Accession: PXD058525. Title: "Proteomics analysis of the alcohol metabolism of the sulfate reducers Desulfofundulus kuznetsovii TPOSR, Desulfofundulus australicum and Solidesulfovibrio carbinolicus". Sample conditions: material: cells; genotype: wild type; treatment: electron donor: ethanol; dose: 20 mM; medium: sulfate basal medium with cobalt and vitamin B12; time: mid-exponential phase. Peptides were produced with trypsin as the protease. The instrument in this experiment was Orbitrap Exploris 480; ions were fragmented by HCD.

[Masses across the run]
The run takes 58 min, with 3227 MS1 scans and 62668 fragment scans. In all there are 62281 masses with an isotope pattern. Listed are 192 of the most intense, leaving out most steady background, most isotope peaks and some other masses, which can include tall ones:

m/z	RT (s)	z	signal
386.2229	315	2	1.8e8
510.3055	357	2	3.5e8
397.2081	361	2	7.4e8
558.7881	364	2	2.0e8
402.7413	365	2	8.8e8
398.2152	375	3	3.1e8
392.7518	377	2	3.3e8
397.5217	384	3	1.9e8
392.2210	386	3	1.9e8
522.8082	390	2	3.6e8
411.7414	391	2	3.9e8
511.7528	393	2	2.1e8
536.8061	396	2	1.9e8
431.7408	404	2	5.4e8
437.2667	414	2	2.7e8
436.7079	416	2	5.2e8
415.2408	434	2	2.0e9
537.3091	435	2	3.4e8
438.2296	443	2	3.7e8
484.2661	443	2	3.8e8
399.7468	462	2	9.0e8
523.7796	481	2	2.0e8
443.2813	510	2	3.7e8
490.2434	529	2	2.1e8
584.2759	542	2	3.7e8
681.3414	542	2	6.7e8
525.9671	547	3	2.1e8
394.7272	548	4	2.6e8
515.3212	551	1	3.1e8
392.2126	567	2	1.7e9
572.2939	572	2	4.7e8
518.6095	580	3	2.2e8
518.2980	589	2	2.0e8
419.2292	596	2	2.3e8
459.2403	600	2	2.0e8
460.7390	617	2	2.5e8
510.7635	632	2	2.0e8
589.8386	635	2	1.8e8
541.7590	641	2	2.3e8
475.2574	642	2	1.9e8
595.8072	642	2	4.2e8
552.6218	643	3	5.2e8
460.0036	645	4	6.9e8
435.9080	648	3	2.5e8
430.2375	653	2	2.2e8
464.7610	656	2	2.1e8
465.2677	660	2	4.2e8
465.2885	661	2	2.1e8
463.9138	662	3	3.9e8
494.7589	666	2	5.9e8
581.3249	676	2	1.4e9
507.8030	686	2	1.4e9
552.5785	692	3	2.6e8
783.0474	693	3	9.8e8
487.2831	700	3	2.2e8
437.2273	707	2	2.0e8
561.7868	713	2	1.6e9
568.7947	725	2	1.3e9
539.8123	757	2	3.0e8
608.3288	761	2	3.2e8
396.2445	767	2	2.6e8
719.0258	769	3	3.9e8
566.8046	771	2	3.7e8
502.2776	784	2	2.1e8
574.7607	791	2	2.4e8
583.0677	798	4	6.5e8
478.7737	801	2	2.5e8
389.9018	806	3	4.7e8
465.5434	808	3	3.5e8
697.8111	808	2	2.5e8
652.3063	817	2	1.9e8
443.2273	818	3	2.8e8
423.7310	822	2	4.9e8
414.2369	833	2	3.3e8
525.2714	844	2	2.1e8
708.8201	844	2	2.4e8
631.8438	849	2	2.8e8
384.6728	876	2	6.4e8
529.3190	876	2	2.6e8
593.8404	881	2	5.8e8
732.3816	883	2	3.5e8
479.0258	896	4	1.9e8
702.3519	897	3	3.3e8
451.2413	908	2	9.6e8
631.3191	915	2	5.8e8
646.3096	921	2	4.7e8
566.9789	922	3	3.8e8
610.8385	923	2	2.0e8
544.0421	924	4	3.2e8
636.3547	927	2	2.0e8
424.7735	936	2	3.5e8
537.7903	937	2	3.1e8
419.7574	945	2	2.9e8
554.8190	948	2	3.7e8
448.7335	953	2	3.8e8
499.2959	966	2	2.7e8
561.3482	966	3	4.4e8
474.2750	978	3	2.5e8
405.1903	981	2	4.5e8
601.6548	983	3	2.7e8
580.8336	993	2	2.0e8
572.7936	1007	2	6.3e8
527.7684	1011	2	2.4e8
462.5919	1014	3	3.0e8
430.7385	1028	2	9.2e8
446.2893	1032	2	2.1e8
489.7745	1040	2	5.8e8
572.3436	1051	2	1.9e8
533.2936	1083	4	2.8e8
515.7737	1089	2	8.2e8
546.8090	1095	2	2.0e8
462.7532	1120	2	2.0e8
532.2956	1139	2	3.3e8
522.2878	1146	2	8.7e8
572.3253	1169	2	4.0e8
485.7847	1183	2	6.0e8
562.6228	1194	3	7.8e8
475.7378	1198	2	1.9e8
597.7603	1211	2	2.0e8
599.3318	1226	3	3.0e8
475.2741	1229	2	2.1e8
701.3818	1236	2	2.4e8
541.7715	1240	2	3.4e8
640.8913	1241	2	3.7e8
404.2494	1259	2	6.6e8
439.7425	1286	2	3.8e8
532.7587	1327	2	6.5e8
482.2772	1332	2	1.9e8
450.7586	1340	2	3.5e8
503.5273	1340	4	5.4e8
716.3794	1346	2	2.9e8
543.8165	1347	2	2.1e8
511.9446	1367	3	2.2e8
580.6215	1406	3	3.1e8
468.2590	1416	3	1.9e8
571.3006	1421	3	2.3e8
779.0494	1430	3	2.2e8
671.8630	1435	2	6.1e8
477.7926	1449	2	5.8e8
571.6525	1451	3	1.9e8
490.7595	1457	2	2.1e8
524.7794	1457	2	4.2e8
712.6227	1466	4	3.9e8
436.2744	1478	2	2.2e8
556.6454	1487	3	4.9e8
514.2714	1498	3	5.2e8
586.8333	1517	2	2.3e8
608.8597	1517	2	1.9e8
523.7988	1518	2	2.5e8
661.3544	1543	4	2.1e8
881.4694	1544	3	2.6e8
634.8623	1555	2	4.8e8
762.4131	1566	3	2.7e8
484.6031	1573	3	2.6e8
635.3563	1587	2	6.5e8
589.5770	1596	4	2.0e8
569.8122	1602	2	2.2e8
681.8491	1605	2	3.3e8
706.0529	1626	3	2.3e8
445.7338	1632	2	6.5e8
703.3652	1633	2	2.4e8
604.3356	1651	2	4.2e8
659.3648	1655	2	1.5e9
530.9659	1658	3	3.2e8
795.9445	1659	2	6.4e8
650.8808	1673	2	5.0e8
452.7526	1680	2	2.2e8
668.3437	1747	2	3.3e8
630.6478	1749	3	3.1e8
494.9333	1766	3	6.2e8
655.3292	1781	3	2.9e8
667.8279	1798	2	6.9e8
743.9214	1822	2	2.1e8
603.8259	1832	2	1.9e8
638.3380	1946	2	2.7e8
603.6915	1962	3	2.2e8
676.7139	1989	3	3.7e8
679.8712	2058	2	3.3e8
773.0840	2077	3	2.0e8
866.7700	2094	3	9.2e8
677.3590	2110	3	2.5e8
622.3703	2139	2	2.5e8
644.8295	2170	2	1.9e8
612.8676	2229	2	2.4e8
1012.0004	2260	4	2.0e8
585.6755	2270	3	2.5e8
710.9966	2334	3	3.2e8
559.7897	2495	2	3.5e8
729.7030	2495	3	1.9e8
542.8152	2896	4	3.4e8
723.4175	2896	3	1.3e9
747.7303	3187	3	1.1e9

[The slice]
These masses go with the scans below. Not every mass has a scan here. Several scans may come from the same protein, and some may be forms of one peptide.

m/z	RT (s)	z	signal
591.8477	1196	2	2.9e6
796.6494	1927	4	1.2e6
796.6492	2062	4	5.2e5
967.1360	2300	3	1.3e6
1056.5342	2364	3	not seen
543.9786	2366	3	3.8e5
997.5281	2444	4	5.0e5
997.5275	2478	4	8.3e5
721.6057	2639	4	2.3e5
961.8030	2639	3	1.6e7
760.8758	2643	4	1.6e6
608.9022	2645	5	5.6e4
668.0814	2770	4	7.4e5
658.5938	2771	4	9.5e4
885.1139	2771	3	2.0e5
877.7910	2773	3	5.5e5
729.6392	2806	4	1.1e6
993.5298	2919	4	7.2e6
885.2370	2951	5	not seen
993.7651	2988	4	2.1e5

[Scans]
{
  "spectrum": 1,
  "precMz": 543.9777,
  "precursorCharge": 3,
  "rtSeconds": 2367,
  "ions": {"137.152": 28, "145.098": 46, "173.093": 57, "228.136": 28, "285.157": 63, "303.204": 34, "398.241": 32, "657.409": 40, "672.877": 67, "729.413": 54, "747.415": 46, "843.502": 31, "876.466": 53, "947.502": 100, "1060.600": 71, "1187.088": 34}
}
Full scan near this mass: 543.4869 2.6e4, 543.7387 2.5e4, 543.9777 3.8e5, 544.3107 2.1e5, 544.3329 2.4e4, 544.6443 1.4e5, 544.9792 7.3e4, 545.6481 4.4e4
Leading candidate: ATIGNIIAEAMNKVGK (fairly high, 90%)
From: Chaperonin GroEL (groL, A0A4V0YRB5, Solidesulfovibrio carbinolicus)
Peak identities: a2 = 145.098, b2 = 173.093, int. NI = 228.136, int. IGN = 285.157, y3 = 303.204, int. IGNI = 398.241, y13^2 = 672.877, y14^2 = 729.413, y7 = 747.415, y8 = 876.466, y9 = 947.502

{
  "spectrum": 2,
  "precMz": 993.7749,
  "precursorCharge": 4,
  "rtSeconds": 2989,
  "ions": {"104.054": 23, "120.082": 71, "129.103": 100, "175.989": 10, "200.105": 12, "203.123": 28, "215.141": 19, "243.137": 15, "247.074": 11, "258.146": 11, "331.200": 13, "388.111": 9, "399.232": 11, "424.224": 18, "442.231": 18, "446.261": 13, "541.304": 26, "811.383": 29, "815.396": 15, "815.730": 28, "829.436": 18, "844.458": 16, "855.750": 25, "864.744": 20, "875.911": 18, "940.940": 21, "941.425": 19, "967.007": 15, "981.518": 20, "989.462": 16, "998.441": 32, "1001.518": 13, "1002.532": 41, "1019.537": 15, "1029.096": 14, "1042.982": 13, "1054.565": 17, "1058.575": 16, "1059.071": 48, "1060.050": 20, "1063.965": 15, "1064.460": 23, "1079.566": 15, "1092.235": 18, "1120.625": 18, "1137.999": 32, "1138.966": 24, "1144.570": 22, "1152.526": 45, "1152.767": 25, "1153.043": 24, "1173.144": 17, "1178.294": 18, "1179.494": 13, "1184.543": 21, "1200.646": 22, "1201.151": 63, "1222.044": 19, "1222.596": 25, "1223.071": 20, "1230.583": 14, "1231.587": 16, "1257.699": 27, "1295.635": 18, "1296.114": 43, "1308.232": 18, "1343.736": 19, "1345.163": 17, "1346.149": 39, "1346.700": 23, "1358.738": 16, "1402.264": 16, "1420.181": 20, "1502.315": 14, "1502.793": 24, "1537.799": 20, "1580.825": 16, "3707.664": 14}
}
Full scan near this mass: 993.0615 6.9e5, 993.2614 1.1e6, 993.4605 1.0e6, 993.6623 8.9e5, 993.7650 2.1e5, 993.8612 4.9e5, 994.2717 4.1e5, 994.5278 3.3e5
Leading candidate: EIAQVGTISANSDATIGNIIAEAMN[Deamidated]KVGKEGVITVEEAK (low, 60%)
From: Chaperonin GroEL (groL, A0A4V0YRB5, Solidesulfovibrio carbinolicus), if the peptide is right
Peak identities: M immonium = 104.054, y1-H2O = 129.103, a2 = 215.141, b2 = 243.137, int. VGT = 258.146, b4-H2O = 424.224, b4 = 442.231, b5 = 541.304, y18^2 = 967.007, y29^3 = 1001.518, y19^2 = 1002.532, y20^2 = 1059.071, y23^2 = 1201.151, y24^2 = 1257.699, y25^2 = 1308.232, y26^2 = 1343.736, y31^2 = 1580.825

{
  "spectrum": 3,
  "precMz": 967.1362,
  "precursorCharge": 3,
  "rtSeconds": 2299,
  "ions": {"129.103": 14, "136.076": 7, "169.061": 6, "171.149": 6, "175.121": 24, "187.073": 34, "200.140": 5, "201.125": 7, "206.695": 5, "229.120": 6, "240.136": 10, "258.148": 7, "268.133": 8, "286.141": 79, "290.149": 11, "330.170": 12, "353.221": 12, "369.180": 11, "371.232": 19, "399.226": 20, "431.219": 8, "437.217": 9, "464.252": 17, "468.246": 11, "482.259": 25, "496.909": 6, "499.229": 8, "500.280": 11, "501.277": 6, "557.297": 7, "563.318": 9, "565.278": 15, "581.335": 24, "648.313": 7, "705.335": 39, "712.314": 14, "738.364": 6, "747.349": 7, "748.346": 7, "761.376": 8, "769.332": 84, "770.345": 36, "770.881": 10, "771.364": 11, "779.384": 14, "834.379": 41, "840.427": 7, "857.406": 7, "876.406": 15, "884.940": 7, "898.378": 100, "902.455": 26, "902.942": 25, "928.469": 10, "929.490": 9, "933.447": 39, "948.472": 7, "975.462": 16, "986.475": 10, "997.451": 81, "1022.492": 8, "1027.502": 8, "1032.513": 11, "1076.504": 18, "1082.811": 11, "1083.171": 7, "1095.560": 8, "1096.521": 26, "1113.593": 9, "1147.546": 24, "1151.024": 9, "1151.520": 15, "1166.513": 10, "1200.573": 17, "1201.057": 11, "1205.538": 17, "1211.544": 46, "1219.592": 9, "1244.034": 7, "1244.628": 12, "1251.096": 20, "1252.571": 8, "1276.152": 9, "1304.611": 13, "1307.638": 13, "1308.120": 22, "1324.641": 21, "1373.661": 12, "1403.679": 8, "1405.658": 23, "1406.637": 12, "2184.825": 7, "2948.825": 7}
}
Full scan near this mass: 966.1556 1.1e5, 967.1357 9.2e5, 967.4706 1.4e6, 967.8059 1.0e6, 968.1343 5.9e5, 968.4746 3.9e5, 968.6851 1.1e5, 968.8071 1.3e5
Leading candidate: EGVITVEEAKGMETTLDVVEGM[Oxidation]QFDR (high, 99%)
From: Chaperonin GroEL (groL, A0A4V0YRB5, Solidesulfovibrio carbinolicus)
Peak identities: b2-H2O = 169.061, y1 = 175.121, b2 = 187.073, int. AK = 200.140, int. TV = 201.125, int. VE = 229.120, a3 = 258.148, b3-H2O = 268.133, b3 = 286.141, y2 = 290.149, int. TVE = 330.170, a4 = 371.232, b4 = 399.226, int. TTLD = 431.219, y3 = 437.217, b5-H2O = 482.259, y8^2 = 499.229, b5 = 500.280, b11^2 = 557.297, y4 = 565.278, b6-H2O = 581.335, y5-CH4SO = 648.313, y6-CH4SO = 705.335, y5 = 712.314, y6 = 769.332, b15-H2O^2 = 779.384, y7-CH4SO = 834.379, y7 = 898.378, b17^2 = 902.455, b9 = 928.469, y8-CH4SO = 933.447, y17^2 = 986.475, y8 = 997.451, b11-H2O = 1095.560, y9 = 1096.521, b11 = 1113.593, y10-CH4SO = 1147.546, y20^2 = 1151.024, y20^2 isotope = 1151.520, y21^2 = 1200.573, y10 = 1211.544, b12 = 1244.628, y22^2 = 1251.096, y23^2 = 1307.638, y11 = 1324.641, b13 = 1373.661

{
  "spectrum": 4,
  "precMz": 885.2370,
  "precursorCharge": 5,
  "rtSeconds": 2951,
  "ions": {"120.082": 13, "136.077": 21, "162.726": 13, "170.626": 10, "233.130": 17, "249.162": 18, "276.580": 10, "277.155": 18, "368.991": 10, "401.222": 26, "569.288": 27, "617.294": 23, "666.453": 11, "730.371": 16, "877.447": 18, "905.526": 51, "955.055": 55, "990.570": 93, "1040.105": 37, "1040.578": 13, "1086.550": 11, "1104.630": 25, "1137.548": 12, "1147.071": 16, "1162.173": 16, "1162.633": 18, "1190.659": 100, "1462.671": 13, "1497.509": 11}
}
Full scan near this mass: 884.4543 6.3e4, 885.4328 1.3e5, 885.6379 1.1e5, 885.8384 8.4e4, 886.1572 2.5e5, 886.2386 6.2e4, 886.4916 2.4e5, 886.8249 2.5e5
Leading candidate: EGVITVEEAKGMETTLDVVEGMQFDRGYLSPYFITDPER (low, 60%)
From: Chaperonin GroEL (groL, A0A4V0YRB5, Solidesulfovibrio carbinolicus), if the peptide is right
Peak identities: F immonium = 120.082, Y immonium = 136.077, y3 = 401.222, y9^2 = 569.288, y5 = 617.294, y6 = 730.371, y7 = 877.447, y9 = 1137.548

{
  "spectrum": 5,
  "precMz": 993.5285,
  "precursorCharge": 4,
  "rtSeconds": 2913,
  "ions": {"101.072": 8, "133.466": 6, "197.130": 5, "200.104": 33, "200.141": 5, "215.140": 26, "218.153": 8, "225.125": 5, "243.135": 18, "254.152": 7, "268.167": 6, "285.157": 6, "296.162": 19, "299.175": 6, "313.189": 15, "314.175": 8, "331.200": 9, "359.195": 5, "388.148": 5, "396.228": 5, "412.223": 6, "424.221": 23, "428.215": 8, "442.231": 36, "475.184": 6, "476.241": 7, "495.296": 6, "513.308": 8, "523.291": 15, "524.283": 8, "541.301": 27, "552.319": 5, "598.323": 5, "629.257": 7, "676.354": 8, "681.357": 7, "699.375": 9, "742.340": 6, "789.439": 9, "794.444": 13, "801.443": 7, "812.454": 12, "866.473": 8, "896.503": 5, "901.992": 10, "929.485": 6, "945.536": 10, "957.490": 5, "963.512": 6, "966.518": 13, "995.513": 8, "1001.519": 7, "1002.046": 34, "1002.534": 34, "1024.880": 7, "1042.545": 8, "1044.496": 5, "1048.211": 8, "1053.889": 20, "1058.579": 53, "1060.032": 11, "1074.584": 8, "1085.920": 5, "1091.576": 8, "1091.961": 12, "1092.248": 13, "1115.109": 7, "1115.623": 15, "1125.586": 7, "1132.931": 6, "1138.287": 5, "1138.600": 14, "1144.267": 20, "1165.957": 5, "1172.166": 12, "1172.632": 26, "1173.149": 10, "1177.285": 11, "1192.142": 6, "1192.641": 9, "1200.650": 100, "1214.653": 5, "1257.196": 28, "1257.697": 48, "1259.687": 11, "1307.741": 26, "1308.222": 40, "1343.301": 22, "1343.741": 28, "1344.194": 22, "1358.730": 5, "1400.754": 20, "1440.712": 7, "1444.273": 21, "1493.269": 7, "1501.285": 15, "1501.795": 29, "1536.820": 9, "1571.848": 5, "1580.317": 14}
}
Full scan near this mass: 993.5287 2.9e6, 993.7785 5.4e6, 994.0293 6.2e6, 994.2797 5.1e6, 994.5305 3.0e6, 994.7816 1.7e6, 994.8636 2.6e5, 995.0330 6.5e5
Leading candidate: EIAQVGTISANSDATIGNIIAEAMNKVGKEGVITVEEAK (high, 99%)
From: Chaperonin GroEL (groL, A0A4V0YRB5, Solidesulfovibrio carbinolicus)
Peak identities: Q immonium = 101.072, int. AQ = 200.104, y2-H2O = 200.141, a2 = 215.140, y2 = 218.153, b2-H2O = 225.125, b2 = 243.135, int. QVG = 285.157, b3-H2O = 296.162, int. AQV = 299.175, int. IAQ = 313.189, b3 = 314.175, int. GTIS = 359.195, int. ANSD = 388.148, b4-H2O = 424.221, b4 = 442.231, y4 = 476.241, a5 = 513.308, b5-H2O = 523.291, b5-NH3 = 524.283, b5 = 541.301, b6 = 598.323, y6 = 676.354, b7-H2O = 681.357, b7 = 699.375, y7 = 789.439, b8-H2O = 794.444, b8 = 812.454, y16^2 = 866.473, y17^2 = 901.992, y9 = 945.536, y18-H2O^2 = 957.490, y18^2 = 966.518, y19^2 = 1002.046, y30^3 = 1024.880, y31^3 = 1053.889, y20^2 = 1058.579, y10 = 1074.584, y32^3 = 1091.576, y21^2 = 1115.109, b34^3 = 1132.931, y34^3 = 1144.267, b35^3 = 1165.957, y35^3 = 1177.285, y23-NH3^2 = 1192.142, y23-NH3^2 isotope = 1192.641, y23^2 = 1200.650, y24^2 = 1257.196, y24^2 isotope = 1257.697, y12 = 1259.687, y25^2 = 1307.741, y13 = 1358.730, y27^2 = 1400.754, b15-H2O = 1440.712, y28^2 = 1444.273, y29^2 = 1501.285, y29^2 isotope = 1501.795, y30^2 = 1536.820, y31^2 = 1580.317

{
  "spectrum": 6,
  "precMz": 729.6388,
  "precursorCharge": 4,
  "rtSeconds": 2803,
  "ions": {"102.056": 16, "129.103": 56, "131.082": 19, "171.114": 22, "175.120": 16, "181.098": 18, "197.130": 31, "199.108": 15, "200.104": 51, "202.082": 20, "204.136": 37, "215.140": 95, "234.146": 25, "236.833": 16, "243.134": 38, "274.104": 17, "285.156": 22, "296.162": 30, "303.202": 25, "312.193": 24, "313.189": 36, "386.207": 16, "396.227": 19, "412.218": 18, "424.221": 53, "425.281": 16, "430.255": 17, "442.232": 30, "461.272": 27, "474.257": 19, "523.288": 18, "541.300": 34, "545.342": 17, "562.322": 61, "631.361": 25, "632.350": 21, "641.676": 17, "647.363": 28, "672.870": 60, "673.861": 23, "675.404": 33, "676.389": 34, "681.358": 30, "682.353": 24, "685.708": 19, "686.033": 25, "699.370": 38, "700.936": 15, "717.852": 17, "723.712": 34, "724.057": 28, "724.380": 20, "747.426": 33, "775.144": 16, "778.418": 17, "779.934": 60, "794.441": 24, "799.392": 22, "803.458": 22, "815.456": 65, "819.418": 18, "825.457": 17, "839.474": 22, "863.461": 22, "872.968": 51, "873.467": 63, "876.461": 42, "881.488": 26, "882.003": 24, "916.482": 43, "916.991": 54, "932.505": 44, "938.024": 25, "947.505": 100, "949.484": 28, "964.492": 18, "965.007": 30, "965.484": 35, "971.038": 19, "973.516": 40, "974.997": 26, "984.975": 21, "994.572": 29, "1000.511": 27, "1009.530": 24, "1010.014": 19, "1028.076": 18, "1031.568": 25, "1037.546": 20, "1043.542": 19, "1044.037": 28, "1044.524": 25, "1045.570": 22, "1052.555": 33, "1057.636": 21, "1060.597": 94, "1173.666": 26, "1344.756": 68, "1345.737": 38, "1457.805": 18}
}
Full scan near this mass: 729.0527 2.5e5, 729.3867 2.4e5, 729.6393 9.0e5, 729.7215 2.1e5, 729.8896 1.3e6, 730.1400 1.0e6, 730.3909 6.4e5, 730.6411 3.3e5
Against scan 5, this peptide measures about 1055.56 Da lighter. Recurring here: that scan's b2, b4, b5 and b7. Shifted by that mass, divided by the ion's charge: that scan's y19^2 to 474.257 (y9^2 here), y23^2 to 672.870 (y13^2 here), y27^2 to 872.968 (y17^2 here), y28^2 to 916.482 (y18^2 here), y29^2 to 973.516 (y19^2 here).
Leading candidate: EIAQVGTISANSDATIGNIIAEAMNKVGK (high, 99%)
From: Chaperonin GroEL (groL, A0A4V0YRB5, Solidesulfovibrio carbinolicus)
Peak identities: a1 = 102.056, y1-H2O = 129.103, int. IG = 171.114, int. AQ = 200.104, int. NS = 202.082, y2 = 204.136, a2 = 215.140, b2 = 243.134, int. SDA = 274.104, int. QVG = 285.156, b3-H2O = 296.162, y3 = 303.202, int. IAQ = 313.189, int. QVGT = 386.207, b4-H2O = 424.221, b4 = 442.232, y9^2 = 474.257, b5-H2O = 523.288, b5 = 541.300, y5 = 545.342, y13^2 = 672.870, y6 = 676.389, b7-H2O = 681.358, b7-NH3 = 682.353, b7 = 699.370, y7 = 747.426, y15^2 = 779.934, b8-H2O = 794.441, y16^2 = 815.456, y17^2 = 872.968, y17^2 isotope = 873.467, y8 = 876.461, b9-H2O = 881.488, y18^2 = 916.482, y18^2 isotope = 916.991, y9 = 947.505, y19-H2O^2 = 964.492, y19-NH3^2 = 965.007, y19^2 = 973.516, y20-NH3^2 = 1000.511, y10-NH3 = 1043.542, y21-NH3^2 = 1044.037, y21^2 = 1052.555, y10 = 1060.597, y11 = 1173.666, y13 = 1344.756, y14 = 1457.805

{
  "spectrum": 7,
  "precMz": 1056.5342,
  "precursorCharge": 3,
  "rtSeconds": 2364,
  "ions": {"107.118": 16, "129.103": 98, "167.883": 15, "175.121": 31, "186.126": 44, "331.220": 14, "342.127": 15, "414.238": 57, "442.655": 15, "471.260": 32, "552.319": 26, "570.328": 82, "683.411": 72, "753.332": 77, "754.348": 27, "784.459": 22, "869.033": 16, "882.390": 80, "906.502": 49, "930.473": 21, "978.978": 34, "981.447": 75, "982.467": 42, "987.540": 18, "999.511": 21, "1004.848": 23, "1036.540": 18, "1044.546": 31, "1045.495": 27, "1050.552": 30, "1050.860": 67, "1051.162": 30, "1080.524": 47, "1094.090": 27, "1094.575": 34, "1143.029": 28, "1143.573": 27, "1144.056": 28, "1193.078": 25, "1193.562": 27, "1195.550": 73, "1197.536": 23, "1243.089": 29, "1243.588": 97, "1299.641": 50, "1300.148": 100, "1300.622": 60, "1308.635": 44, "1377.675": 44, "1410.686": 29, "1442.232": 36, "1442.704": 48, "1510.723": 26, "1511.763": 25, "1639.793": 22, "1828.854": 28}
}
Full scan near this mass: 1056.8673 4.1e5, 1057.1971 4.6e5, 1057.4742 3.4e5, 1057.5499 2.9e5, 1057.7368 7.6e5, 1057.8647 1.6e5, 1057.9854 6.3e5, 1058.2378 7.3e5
Leading candidate: VGKEGVITVEEAKGMETTLDVVEGMQFDR (high, 99%)
From: Chaperonin GroEL (groL, A0A4V0YRB5, Solidesulfovibrio carbinolicus)
Peak identities: a2 = 129.103, y1 = 175.121, int. GK = 186.126, b4 = 414.238, b5 = 471.260, b6-H2O = 552.319, b6 = 570.328, b7 = 683.411, y6 = 753.332, b8 = 784.459, y7 = 882.390, b18^2 = 930.473, y8 = 981.447, b20^2 = 1044.546, precursor-NH3^3 = 1050.860, y9 = 1080.524, b21^2 = 1094.090, y20^2 = 1143.029, y10 = 1195.550, y22^2 = 1243.089, y23^2 = 1299.641, y23^2 isotope = 1300.148, y11 = 1308.635, y25^2 = 1377.675, y13 = 1510.723, b15-NH3 = 1511.763, y14 = 1639.793

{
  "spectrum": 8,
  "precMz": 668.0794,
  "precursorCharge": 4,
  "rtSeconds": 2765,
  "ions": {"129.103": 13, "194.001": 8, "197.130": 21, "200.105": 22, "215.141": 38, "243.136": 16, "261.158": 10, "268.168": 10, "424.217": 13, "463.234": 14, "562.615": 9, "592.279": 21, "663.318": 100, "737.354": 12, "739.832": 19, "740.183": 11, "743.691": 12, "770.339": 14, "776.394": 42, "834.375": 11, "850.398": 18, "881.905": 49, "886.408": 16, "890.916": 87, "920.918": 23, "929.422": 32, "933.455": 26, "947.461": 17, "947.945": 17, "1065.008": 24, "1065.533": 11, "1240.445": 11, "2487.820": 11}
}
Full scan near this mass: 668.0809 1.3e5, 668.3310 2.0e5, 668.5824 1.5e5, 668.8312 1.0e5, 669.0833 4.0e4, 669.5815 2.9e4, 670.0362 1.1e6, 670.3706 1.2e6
Leading candidate: EIAQVGTISANSDATIGNIIAEAMNK with a calcium ion in place of two protons (+37.947 Da); the site is not settled (low, 40%)
From: Chaperonin GroEL (groL, A0A4V0YRB5, Solidesulfovibrio carbinolicus), if the peptide is right
Peak identities: y1-H2O = 129.103, int. AQ = 200.105, a2 = 215.141, b2 = 243.136, y2 = 261.158, b4-H2O = 424.217, y4 = 463.234, y5 = 592.279, y6 = 663.318, y7 = 776.394, y16^2 = 850.398, y18-NH3^2 = 920.918, y18^2 = 929.422, y21^2 = 1065.008

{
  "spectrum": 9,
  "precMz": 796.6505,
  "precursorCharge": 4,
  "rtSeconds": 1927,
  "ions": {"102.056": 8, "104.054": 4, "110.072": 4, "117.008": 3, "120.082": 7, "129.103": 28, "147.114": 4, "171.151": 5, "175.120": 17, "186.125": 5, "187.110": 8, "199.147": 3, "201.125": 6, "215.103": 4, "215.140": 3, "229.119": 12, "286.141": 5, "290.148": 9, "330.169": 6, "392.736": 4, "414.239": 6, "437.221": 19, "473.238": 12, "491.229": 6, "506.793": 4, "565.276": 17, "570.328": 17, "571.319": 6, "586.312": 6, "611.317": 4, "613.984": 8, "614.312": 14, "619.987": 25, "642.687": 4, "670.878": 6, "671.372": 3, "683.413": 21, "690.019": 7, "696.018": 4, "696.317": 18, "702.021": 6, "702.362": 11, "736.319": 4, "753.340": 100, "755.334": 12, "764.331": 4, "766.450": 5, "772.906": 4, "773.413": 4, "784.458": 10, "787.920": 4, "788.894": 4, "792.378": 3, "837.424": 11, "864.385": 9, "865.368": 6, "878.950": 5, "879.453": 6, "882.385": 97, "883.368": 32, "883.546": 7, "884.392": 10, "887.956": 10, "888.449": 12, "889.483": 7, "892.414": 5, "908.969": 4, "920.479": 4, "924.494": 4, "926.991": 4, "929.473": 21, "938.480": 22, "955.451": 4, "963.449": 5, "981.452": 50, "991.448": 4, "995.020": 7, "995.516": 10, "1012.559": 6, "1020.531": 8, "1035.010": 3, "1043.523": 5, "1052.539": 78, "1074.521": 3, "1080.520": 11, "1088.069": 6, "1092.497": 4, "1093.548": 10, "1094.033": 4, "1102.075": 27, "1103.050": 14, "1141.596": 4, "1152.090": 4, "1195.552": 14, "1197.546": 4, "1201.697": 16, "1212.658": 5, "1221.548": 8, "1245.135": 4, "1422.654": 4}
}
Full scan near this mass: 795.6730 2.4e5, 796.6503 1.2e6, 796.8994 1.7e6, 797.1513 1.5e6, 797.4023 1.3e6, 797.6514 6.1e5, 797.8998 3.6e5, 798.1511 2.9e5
Against scan 7, this peptide measures about 15.99 Da heavier. Recurring here: that scan's b7, b8, y1, y6, y7, y8, y9 and y10. Moved by the same mass, divided by the ion's charge: that scan's b18^2 to 938.480, b20^2 to 1052.539, b21^2 to 1102.075.
Leading candidate: VGKEGVITVEEAKGM[Oxidation]ETTLDVVEGMQFDR (high, 99%)
From: Chaperonin GroEL (groL, A0A4V0YRB5, Solidesulfovibrio carbinolicus)
Peak identities: E immonium = 102.056, M immonium = 104.054, F immonium = 120.082, a2 = 129.103, int. VV-CO = 171.151, y1 = 175.120, int. GK = 186.125, int. DV-CO = 187.110, int. VV = 199.147, int. TV = 201.125, int. DV = 215.103, int. IT = 215.140, int. VE = 229.119, int. EGV = 286.141, y2 = 290.148, int. TVE = 330.169, b8^2 = 392.736, b4 = 414.239, y3 = 437.221, y8^2 = 491.229, b10^2 = 506.793, y4 = 565.276, b6 = 570.328, b11^2 = 571.319, b13^2 = 670.878, b7 = 683.413, y5 = 696.317, b20^3 = 702.021, b20^3 isotope = 702.362, y6-NH3 = 736.319, y6 = 753.340, b8-H2O = 766.450, b15^2 = 772.906, b15^2 isotope = 773.413, b8 = 784.458, b16^2 = 837.424, y7-H2O = 864.385, y7-NH3 = 865.368, b17-H2O^2 = 878.950, b17-NH3^2 = 879.453, y7 = 882.385, b17^2 = 887.956, b18-H2O^2 = 929.473, b18^2 = 938.480, y8-H2O = 963.449, y8 = 981.452, b19^2 = 995.020, b19^2 isotope = 995.516, b20-H2O^2 = 1043.523, b20^2 = 1052.539, y9 = 1080.520, b21-NH3^2 = 1093.548, b21^2 = 1102.075, y10 = 1195.552, b12 = 1212.658

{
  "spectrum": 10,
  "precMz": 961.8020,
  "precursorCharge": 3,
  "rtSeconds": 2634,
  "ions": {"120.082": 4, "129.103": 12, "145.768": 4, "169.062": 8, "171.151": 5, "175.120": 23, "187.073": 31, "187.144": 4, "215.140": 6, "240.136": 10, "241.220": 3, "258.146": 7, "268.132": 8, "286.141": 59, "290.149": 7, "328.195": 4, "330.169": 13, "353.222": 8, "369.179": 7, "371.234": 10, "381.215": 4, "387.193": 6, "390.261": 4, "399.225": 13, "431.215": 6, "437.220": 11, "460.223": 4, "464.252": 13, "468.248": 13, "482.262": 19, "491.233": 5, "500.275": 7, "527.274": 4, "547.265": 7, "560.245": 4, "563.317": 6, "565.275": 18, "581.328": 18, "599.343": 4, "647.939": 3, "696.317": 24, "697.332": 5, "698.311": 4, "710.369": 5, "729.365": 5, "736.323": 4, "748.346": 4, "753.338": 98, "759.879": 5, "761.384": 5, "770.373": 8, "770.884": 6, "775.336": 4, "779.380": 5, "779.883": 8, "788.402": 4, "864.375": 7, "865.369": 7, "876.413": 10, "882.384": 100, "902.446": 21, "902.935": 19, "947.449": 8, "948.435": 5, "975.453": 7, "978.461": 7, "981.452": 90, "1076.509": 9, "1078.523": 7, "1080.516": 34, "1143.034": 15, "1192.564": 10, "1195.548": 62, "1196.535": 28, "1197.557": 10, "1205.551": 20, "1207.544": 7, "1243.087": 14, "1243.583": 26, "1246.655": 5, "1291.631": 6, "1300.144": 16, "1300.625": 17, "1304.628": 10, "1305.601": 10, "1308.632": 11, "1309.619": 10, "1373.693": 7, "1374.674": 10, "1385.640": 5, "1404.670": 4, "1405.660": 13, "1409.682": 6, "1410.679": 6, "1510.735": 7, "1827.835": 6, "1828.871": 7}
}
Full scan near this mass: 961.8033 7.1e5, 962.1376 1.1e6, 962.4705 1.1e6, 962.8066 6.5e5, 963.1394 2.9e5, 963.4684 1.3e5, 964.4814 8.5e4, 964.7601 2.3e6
Against scan 3, the neutral mass is about 16.00 Da lighter. Recurring here: that scan's b3, b4, b5, b17^2, y1, y2, y3 and y4. Moved by the same mass, divided by the ion's charge: that scan's y5 to 696.317, y6 to 753.338, y7 to 882.384, y8 to 981.452, y8^2 to 491.233.
Leading candidate: EGVITVEEAKGMETTLDVVEGMQFDR (high, 99%)
From: Chaperonin GroEL (groL, A0A4V0YRB5, Solidesulfovibrio carbinolicus)
Peak identities: F immonium = 120.082, b2-H2O = 169.062, y1 = 175.120, b2 = 187.073, int. IT-CO = 187.144, int. IT = 215.140, a3 = 258.146, b3-H2O = 268.132, b3 = 286.141, y2 = 290.149, int. TVE = 330.169, a4 = 371.234, b4-H2O = 381.215, b4 = 399.225, int. TTLD = 431.215, y3 = 437.220, b5-H2O = 482.262, y8^2 = 491.233, b5 = 500.275, y4-H2O = 547.265, y4 = 565.275, b6-H2O = 581.328, b6 = 599.343, y5 = 696.317, b7-H2O = 710.369, y6 = 753.338, b15-H2O^2 = 779.380, b15-H2O^2 isotope = 779.883, y7-H2O = 864.375, y7 = 882.384, b17^2 = 902.446, y17^2 = 978.461, y8 = 981.452, y19^2 = 1078.523, y9 = 1080.516, y20^2 = 1143.034, y21^2 = 1192.564, y10 = 1195.548, y22^2 = 1243.087, y22^2 isotope = 1243.583, y11 = 1308.632, y12 = 1409.682, y12 isotope = 1410.679, y13 = 1510.735, y16 = 1827.835

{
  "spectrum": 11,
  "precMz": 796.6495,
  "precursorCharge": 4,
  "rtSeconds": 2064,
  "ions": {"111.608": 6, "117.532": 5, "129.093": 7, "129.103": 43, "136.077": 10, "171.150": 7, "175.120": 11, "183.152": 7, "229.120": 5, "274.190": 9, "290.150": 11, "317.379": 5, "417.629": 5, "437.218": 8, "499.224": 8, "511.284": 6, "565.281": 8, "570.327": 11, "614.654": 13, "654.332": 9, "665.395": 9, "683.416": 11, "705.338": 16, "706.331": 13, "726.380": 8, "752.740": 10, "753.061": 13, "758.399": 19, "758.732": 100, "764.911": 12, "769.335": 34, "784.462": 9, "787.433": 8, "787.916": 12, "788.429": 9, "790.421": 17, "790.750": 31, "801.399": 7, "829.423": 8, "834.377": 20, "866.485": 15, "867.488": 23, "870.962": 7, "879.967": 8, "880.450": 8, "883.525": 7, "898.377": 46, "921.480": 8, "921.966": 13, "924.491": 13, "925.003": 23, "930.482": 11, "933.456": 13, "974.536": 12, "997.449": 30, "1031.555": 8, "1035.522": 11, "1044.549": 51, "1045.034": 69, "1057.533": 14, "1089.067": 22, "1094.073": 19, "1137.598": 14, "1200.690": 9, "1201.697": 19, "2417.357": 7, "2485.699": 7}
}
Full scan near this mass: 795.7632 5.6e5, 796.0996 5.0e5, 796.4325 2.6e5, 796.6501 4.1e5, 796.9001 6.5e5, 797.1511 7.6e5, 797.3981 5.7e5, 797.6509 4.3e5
Same precursor as scan 9, but 2 min later. A modification may sit on another residue here, which would move the fragments between the two sites. The peaks in common include scan 9's b6, b7, b8, y1, y2, y3 and y4.
Leading candidate: VGKEGVITVEEAKGMETTLDVVEGM[Oxidation]QFDR (high, 99%)
From: Chaperonin GroEL (groL, A0A4V0YRB5, Solidesulfovibrio carbinolicus)
Peak identities: a2 = 129.103, y1 = 175.120, int. VE = 229.120, y2 = 290.150, y3 = 437.218, y8^2 = 499.224, y4 = 565.281, b6 = 570.327, b7-H2O = 665.395, b7 = 683.416, y6-CH4SO = 705.338, b15^2 = 764.911, y6 = 769.335, b8 = 784.462, b16^2 = 829.423, y7-CH4SO = 834.377, b17-H2O^2 = 870.962, b17^2 = 879.967, b9 = 883.525, y7 = 898.377, b18-H2O^2 = 921.480, b18-NH3^2 = 921.966, b18^2 = 930.482, y8-CH4SO = 933.456, y8 = 997.449, b20-H2O^2 = 1035.522, b20^2 = 1044.549, b21^2 = 1094.073

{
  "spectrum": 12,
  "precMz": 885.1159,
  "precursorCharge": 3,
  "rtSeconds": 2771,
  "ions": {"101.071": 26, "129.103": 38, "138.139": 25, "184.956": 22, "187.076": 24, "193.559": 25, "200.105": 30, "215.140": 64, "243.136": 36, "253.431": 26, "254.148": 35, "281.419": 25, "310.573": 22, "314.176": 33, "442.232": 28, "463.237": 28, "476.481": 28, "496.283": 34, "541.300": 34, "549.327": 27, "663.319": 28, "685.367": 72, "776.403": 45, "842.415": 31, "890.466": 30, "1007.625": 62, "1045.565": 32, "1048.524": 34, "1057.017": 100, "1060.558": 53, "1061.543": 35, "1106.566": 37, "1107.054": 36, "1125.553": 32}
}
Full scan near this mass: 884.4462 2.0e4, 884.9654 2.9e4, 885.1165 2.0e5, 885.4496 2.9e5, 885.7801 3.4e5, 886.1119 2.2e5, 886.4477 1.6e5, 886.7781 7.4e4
Leading candidate: EIAQVGTISANSDATIGNIIAEAMNK with a sodium ion in place of a proton (+21.982 Da); the site is not settled (low, 40%)
From: Chaperonin GroEL (groL, A0A4V0YRB5, Solidesulfovibrio carbinolicus), if the peptide is right
Peak identities: Q immonium = 101.071, y1-H2O = 129.103, int. AQ = 200.105, a2 = 215.140, b2 = 243.136, b3 = 314.176, b4 = 442.232, y4 = 463.237, b5 = 541.300, y6 = 663.319, y7 = 776.403, y16^2 = 842.415, y21-NH3^2 = 1048.524, y21^2 = 1057.017, y10 = 1060.558, y22^2 = 1106.566

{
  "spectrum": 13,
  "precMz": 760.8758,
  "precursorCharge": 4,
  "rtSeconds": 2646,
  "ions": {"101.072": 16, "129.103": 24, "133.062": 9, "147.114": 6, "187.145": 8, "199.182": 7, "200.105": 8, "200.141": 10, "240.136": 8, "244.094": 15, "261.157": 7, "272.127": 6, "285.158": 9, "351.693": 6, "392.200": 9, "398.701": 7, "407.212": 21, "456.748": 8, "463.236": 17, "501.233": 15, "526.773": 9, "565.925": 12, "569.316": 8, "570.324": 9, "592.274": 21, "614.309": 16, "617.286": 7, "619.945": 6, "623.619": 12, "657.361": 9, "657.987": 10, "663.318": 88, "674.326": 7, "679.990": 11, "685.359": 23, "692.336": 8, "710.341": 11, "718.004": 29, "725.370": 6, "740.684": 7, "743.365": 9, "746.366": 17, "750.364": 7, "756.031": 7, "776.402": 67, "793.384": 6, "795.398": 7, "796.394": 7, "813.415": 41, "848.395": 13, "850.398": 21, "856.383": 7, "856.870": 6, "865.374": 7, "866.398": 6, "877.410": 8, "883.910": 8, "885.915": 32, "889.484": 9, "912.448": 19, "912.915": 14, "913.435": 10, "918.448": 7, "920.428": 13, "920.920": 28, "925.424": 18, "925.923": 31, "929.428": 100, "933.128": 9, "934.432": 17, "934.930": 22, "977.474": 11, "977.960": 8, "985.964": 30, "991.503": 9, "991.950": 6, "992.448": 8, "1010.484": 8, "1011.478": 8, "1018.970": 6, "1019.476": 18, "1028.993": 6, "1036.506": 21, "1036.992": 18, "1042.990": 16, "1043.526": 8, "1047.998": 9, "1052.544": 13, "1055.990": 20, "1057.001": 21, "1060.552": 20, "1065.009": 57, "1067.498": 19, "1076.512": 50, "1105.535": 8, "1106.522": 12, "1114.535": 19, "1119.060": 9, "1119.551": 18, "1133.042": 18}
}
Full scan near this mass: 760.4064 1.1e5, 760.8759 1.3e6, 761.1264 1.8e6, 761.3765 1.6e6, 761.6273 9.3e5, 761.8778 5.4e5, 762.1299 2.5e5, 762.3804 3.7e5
Leading candidate: DQKEIAQVGTISANSDATIGNIIAEAMNK with a potassium ion in place of a proton (+37.956 Da); the site is not settled (fairly high, 90%)
From: Chaperonin GroEL (groL, A0A4V0YRB5, Solidesulfovibrio carbinolicus)
Peak identities: Q immonium = 101.072, y1-H2O = 129.103, y1 = 147.114, int. AQ = 200.105, b2 = 244.094, y2 = 261.157, int. AEA = 272.127, int. QVG = 285.158, y3 = 392.200, b7-NH3^2 = 398.701, b7^2 = 407.212, b8^2 = 456.748, y4 = 463.236, b4 = 501.233, b10-H2O^2 = 526.773, y5 = 592.274, b5 = 614.309, a6 = 657.361, y6 = 663.318, b6 = 685.359, y7 = 776.402, y15^2 = 793.384, b7-H2O = 795.398, b7-NH3 = 796.394, b7 = 813.415, b16^2 = 848.395, y16^2 = 850.398, y17-NH3^2 = 877.410, b17^2 = 883.910, y17^2 = 885.915, y8 = 889.484, y18-H2O^2 = 920.428, y18-NH3^2 = 920.920, b18-H2O^2 = 925.424, b18-NH3^2 = 925.923, y18^2 = 929.428, y27^3 = 933.128, b18^2 = 934.432, b18^2 isotope = 934.930, y19-NH3^2 = 977.474, y19^2 = 985.964, b20-H2O^2 = 1010.484, b20^2 = 1019.476, y20^2 = 1036.506, y10-NH3 = 1043.526, b10-H2O = 1052.544, y21-H2O^2 = 1055.990, y10 = 1060.552, y21^2 = 1065.009, b21-H2O^2 = 1067.498, b21^2 = 1076.512, y22-H2O^2 = 1105.535, y22^2 = 1114.535, b22^2 = 1133.042

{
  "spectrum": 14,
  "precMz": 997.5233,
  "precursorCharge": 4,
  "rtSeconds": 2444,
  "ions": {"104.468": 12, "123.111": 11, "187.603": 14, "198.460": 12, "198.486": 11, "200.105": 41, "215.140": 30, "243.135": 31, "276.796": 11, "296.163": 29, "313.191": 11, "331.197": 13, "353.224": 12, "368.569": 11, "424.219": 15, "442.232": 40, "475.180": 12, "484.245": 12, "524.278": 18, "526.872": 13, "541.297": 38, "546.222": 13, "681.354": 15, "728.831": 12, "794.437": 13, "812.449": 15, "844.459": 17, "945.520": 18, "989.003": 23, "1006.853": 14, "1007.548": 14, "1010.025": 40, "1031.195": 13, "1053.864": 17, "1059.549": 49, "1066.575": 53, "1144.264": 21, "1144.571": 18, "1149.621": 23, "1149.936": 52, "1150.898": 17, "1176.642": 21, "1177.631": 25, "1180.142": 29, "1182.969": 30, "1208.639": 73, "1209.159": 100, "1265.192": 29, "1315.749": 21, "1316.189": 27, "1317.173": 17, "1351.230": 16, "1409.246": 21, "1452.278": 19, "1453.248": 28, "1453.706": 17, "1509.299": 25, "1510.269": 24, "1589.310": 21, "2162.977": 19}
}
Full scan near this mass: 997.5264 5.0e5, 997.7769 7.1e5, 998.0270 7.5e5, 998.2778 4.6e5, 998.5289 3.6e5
Compared with scan 5, the neutral mass is about 15.98 Da heavier. Recurring here: scan 5's b2, b4, b5, b8 and y9. Moved by the same mass, divided by the ion's charge: that scan's y19^2 to 1010.025, y20^2 to 1066.575, y23^2 to 1208.639, y24^2 to 1265.192, y28^2 to 1452.278.
Leading candidate: EIAQVGTISANSDATIGNIIAEAM[Oxidation]NKVGKEGVITVEEAK (fairly high, 90%)
From: Chaperonin GroEL (groL, A0A4V0YRB5, Solidesulfovibrio carbinolicus)
Peak identities: a2 = 215.140, b2 = 243.135, b3-H2O = 296.163, int. IAQ = 313.191, b4-H2O = 424.219, b4 = 442.232, b5-NH3 = 524.278, b5 = 541.297, b7-H2O = 681.354, b8-H2O = 794.437, b8 = 812.449, y9 = 945.520, y19^2 = 1010.025, y20^2 = 1066.575, y34^3 = 1149.621, y23-CH4SO^2 = 1176.642, y22^2 = 1180.142, y23^2 = 1208.639, y24^2 = 1265.192, y26^2 = 1351.230, y28^2 = 1452.278, y29^2 = 1509.299

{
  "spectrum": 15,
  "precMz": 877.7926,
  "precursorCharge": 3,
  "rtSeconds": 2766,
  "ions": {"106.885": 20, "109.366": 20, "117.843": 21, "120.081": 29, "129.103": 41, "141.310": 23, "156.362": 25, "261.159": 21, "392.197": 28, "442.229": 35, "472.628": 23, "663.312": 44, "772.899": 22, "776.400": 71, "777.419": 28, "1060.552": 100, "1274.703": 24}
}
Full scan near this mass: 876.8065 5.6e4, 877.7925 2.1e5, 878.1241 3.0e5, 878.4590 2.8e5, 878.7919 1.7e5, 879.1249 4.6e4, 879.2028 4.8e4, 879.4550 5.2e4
Against scan 13, this peptide measures about 409.12 Da lighter. Recurring here: that scan's y2, y3, y6, y7 and y10.
Leading candidate: EIAQVGTISANSDATIGNIIAEAMNK (fairly high, 90%)
From: Chaperonin GroEL (groL, A0A4V0YRB5, Solidesulfovibrio carbinolicus)
Peak identities: y1-H2O = 129.103, y2 = 261.159, y3 = 392.197, b4 = 442.229, y6 = 663.312, y7 = 776.400, y10 = 1060.552, y12 = 1274.703

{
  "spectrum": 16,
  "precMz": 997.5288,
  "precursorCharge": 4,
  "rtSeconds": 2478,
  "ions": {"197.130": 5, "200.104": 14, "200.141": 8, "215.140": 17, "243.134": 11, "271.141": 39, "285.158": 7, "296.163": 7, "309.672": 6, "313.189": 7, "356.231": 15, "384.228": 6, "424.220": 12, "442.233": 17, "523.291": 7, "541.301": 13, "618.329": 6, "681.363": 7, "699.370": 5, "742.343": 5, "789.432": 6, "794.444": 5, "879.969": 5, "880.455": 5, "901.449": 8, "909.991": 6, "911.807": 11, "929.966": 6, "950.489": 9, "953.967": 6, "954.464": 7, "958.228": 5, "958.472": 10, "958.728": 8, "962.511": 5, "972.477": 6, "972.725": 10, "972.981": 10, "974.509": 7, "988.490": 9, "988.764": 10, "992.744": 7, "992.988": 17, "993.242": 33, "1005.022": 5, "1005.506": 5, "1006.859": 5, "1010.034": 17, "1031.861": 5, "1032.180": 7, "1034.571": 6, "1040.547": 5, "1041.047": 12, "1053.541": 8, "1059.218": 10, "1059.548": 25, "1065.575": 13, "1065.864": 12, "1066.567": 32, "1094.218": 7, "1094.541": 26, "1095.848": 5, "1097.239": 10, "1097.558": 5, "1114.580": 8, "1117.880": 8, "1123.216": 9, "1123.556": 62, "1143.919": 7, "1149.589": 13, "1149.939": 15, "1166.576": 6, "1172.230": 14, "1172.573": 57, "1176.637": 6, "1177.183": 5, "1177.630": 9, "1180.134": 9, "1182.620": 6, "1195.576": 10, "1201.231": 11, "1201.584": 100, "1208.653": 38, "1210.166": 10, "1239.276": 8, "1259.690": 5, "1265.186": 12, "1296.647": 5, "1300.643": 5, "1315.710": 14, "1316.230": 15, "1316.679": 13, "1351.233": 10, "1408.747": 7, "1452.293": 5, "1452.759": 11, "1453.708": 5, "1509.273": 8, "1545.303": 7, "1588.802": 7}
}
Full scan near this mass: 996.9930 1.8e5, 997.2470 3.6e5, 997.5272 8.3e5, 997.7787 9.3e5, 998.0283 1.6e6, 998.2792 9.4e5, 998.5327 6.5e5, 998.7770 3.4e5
Same precursor as scan 14. Recurring here: scan 14's b5, y19^2, y20^2, y22^2, y23^2, y24^2, y26^2 and y29^2.
Leading candidate: EIAQVGTISANSDATIGNIIAEAM[Oxidation]NKVGKEGVITVEEAK (fairly high, 90%)
From: Chaperonin GroEL (groL, A0A4V0YRB5, Solidesulfovibrio carbinolicus)
Peak identities: y2-H2O = 200.141, a2 = 215.140, b2 = 243.134, int. QVG = 285.158, b3-H2O = 296.163, int. IAQ = 313.189, b4-H2O = 424.220, b4 = 442.233, b5-H2O = 523.291, b5 = 541.301, b7-H2O = 681.363, b7 = 699.370, y7 = 789.432, b8-H2O = 794.444, y17^2 = 909.991, y18^2 = 974.509, y19^2 = 1010.034, y20-CH4SO^2 = 1034.571, y31^3 = 1059.218, y31^3 isotope = 1059.548, y20^2 = 1066.567, y34^3 = 1149.589, y22^2 = 1180.134, y35^3 = 1182.620, y23^2 = 1208.653, y12 = 1259.690, y24^2 = 1265.186, y25^2 = 1315.710, y26^2 = 1351.233, y27^2 = 1408.747, y29^2 = 1509.273

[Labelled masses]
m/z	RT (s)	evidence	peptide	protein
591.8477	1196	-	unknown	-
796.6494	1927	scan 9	VGKEGVITVEEAKGM[Oxidation]ETTLDVVEGMQFDR	groL
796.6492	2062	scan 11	VGKEGVITVEEAKGMETTLDVVEGM[Oxidation]QFDR	groL
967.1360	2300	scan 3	EGVITVEEAKGMETTLDVVEGM[Oxidation]QFDR	groL
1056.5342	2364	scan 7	VGKEGVITVEEAKGMETTLDVVEGMQFDR	groL
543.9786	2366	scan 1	ATIGNIIAEAMNKVGK	groL
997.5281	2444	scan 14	EIAQVGTISANSDATIGNIIAEAM[Oxidation]NKVGKEGVITVEEAK	groL
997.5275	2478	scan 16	EIAQVGTISANSDATIGNIIAEAM[Oxidation]NKVGKEGVITVEEAK	groL
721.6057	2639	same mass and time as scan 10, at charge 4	EGVITVEEAKGMETTLDVVEGMQFDR	groL
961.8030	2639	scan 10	EGVITVEEAKGMETTLDVVEGMQFDR	groL
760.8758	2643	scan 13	DQKEIAQVGTISANSDATIGNIIAEAMNK with a potassium ion in place of a proton (+37.956 Da) (unlocalised)	groL
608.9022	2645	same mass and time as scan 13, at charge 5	DQKEIAQVGTISANSDATIGNIIAEAMNK + a potassium ion in place of a proton (+37.956 Da) (site open)	groL
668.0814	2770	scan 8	EIAQVGTISANSDATIGNIIAEAMNK plus a calcium ion in place of two protons (+37.947 Da), site not determined (only a guess)	groL, if the peptide is right
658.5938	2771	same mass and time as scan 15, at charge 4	EIAQVGTISANSDATIGNIIAEAMNK	groL
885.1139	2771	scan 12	EIAQVGTISANSDATIGNIIAEAMNK with a sodium ion in place of a proton (+21.982 Da) (unlocalised) (only a guess)	groL, if the peptide is right
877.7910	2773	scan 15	EIAQVGTISANSDATIGNIIAEAMNK	groL
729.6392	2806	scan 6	EIAQVGTISANSDATIGNIIAEAMNKVGK	groL
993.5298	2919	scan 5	EIAQVGTISANSDATIGNIIAEAMNKVGKEGVITVEEAK	groL
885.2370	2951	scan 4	EGVITVEEAKGMETTLDVVEGMQFDRGYLSPYFITDPER (uncertain)	groL, if the peptide is right
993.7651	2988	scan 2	EIAQVGTISANSDATIGNIIAEAMN[Deamidated]KVGKEGVITVEEAK (uncertain)	groL, if the peptide is right

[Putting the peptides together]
- Scans 1, 3, 5, 6, 7, 9, 10, 11, 13, 14, 15 and 16: 7 peptides of Chaperonin GroEL (groL, A0A4V0YRB5, Solidesulfovibrio carbinolicus). These scans cover residues 140-197 of its 546 residues. Scans 2, 4, 8 and 12 may belong here too.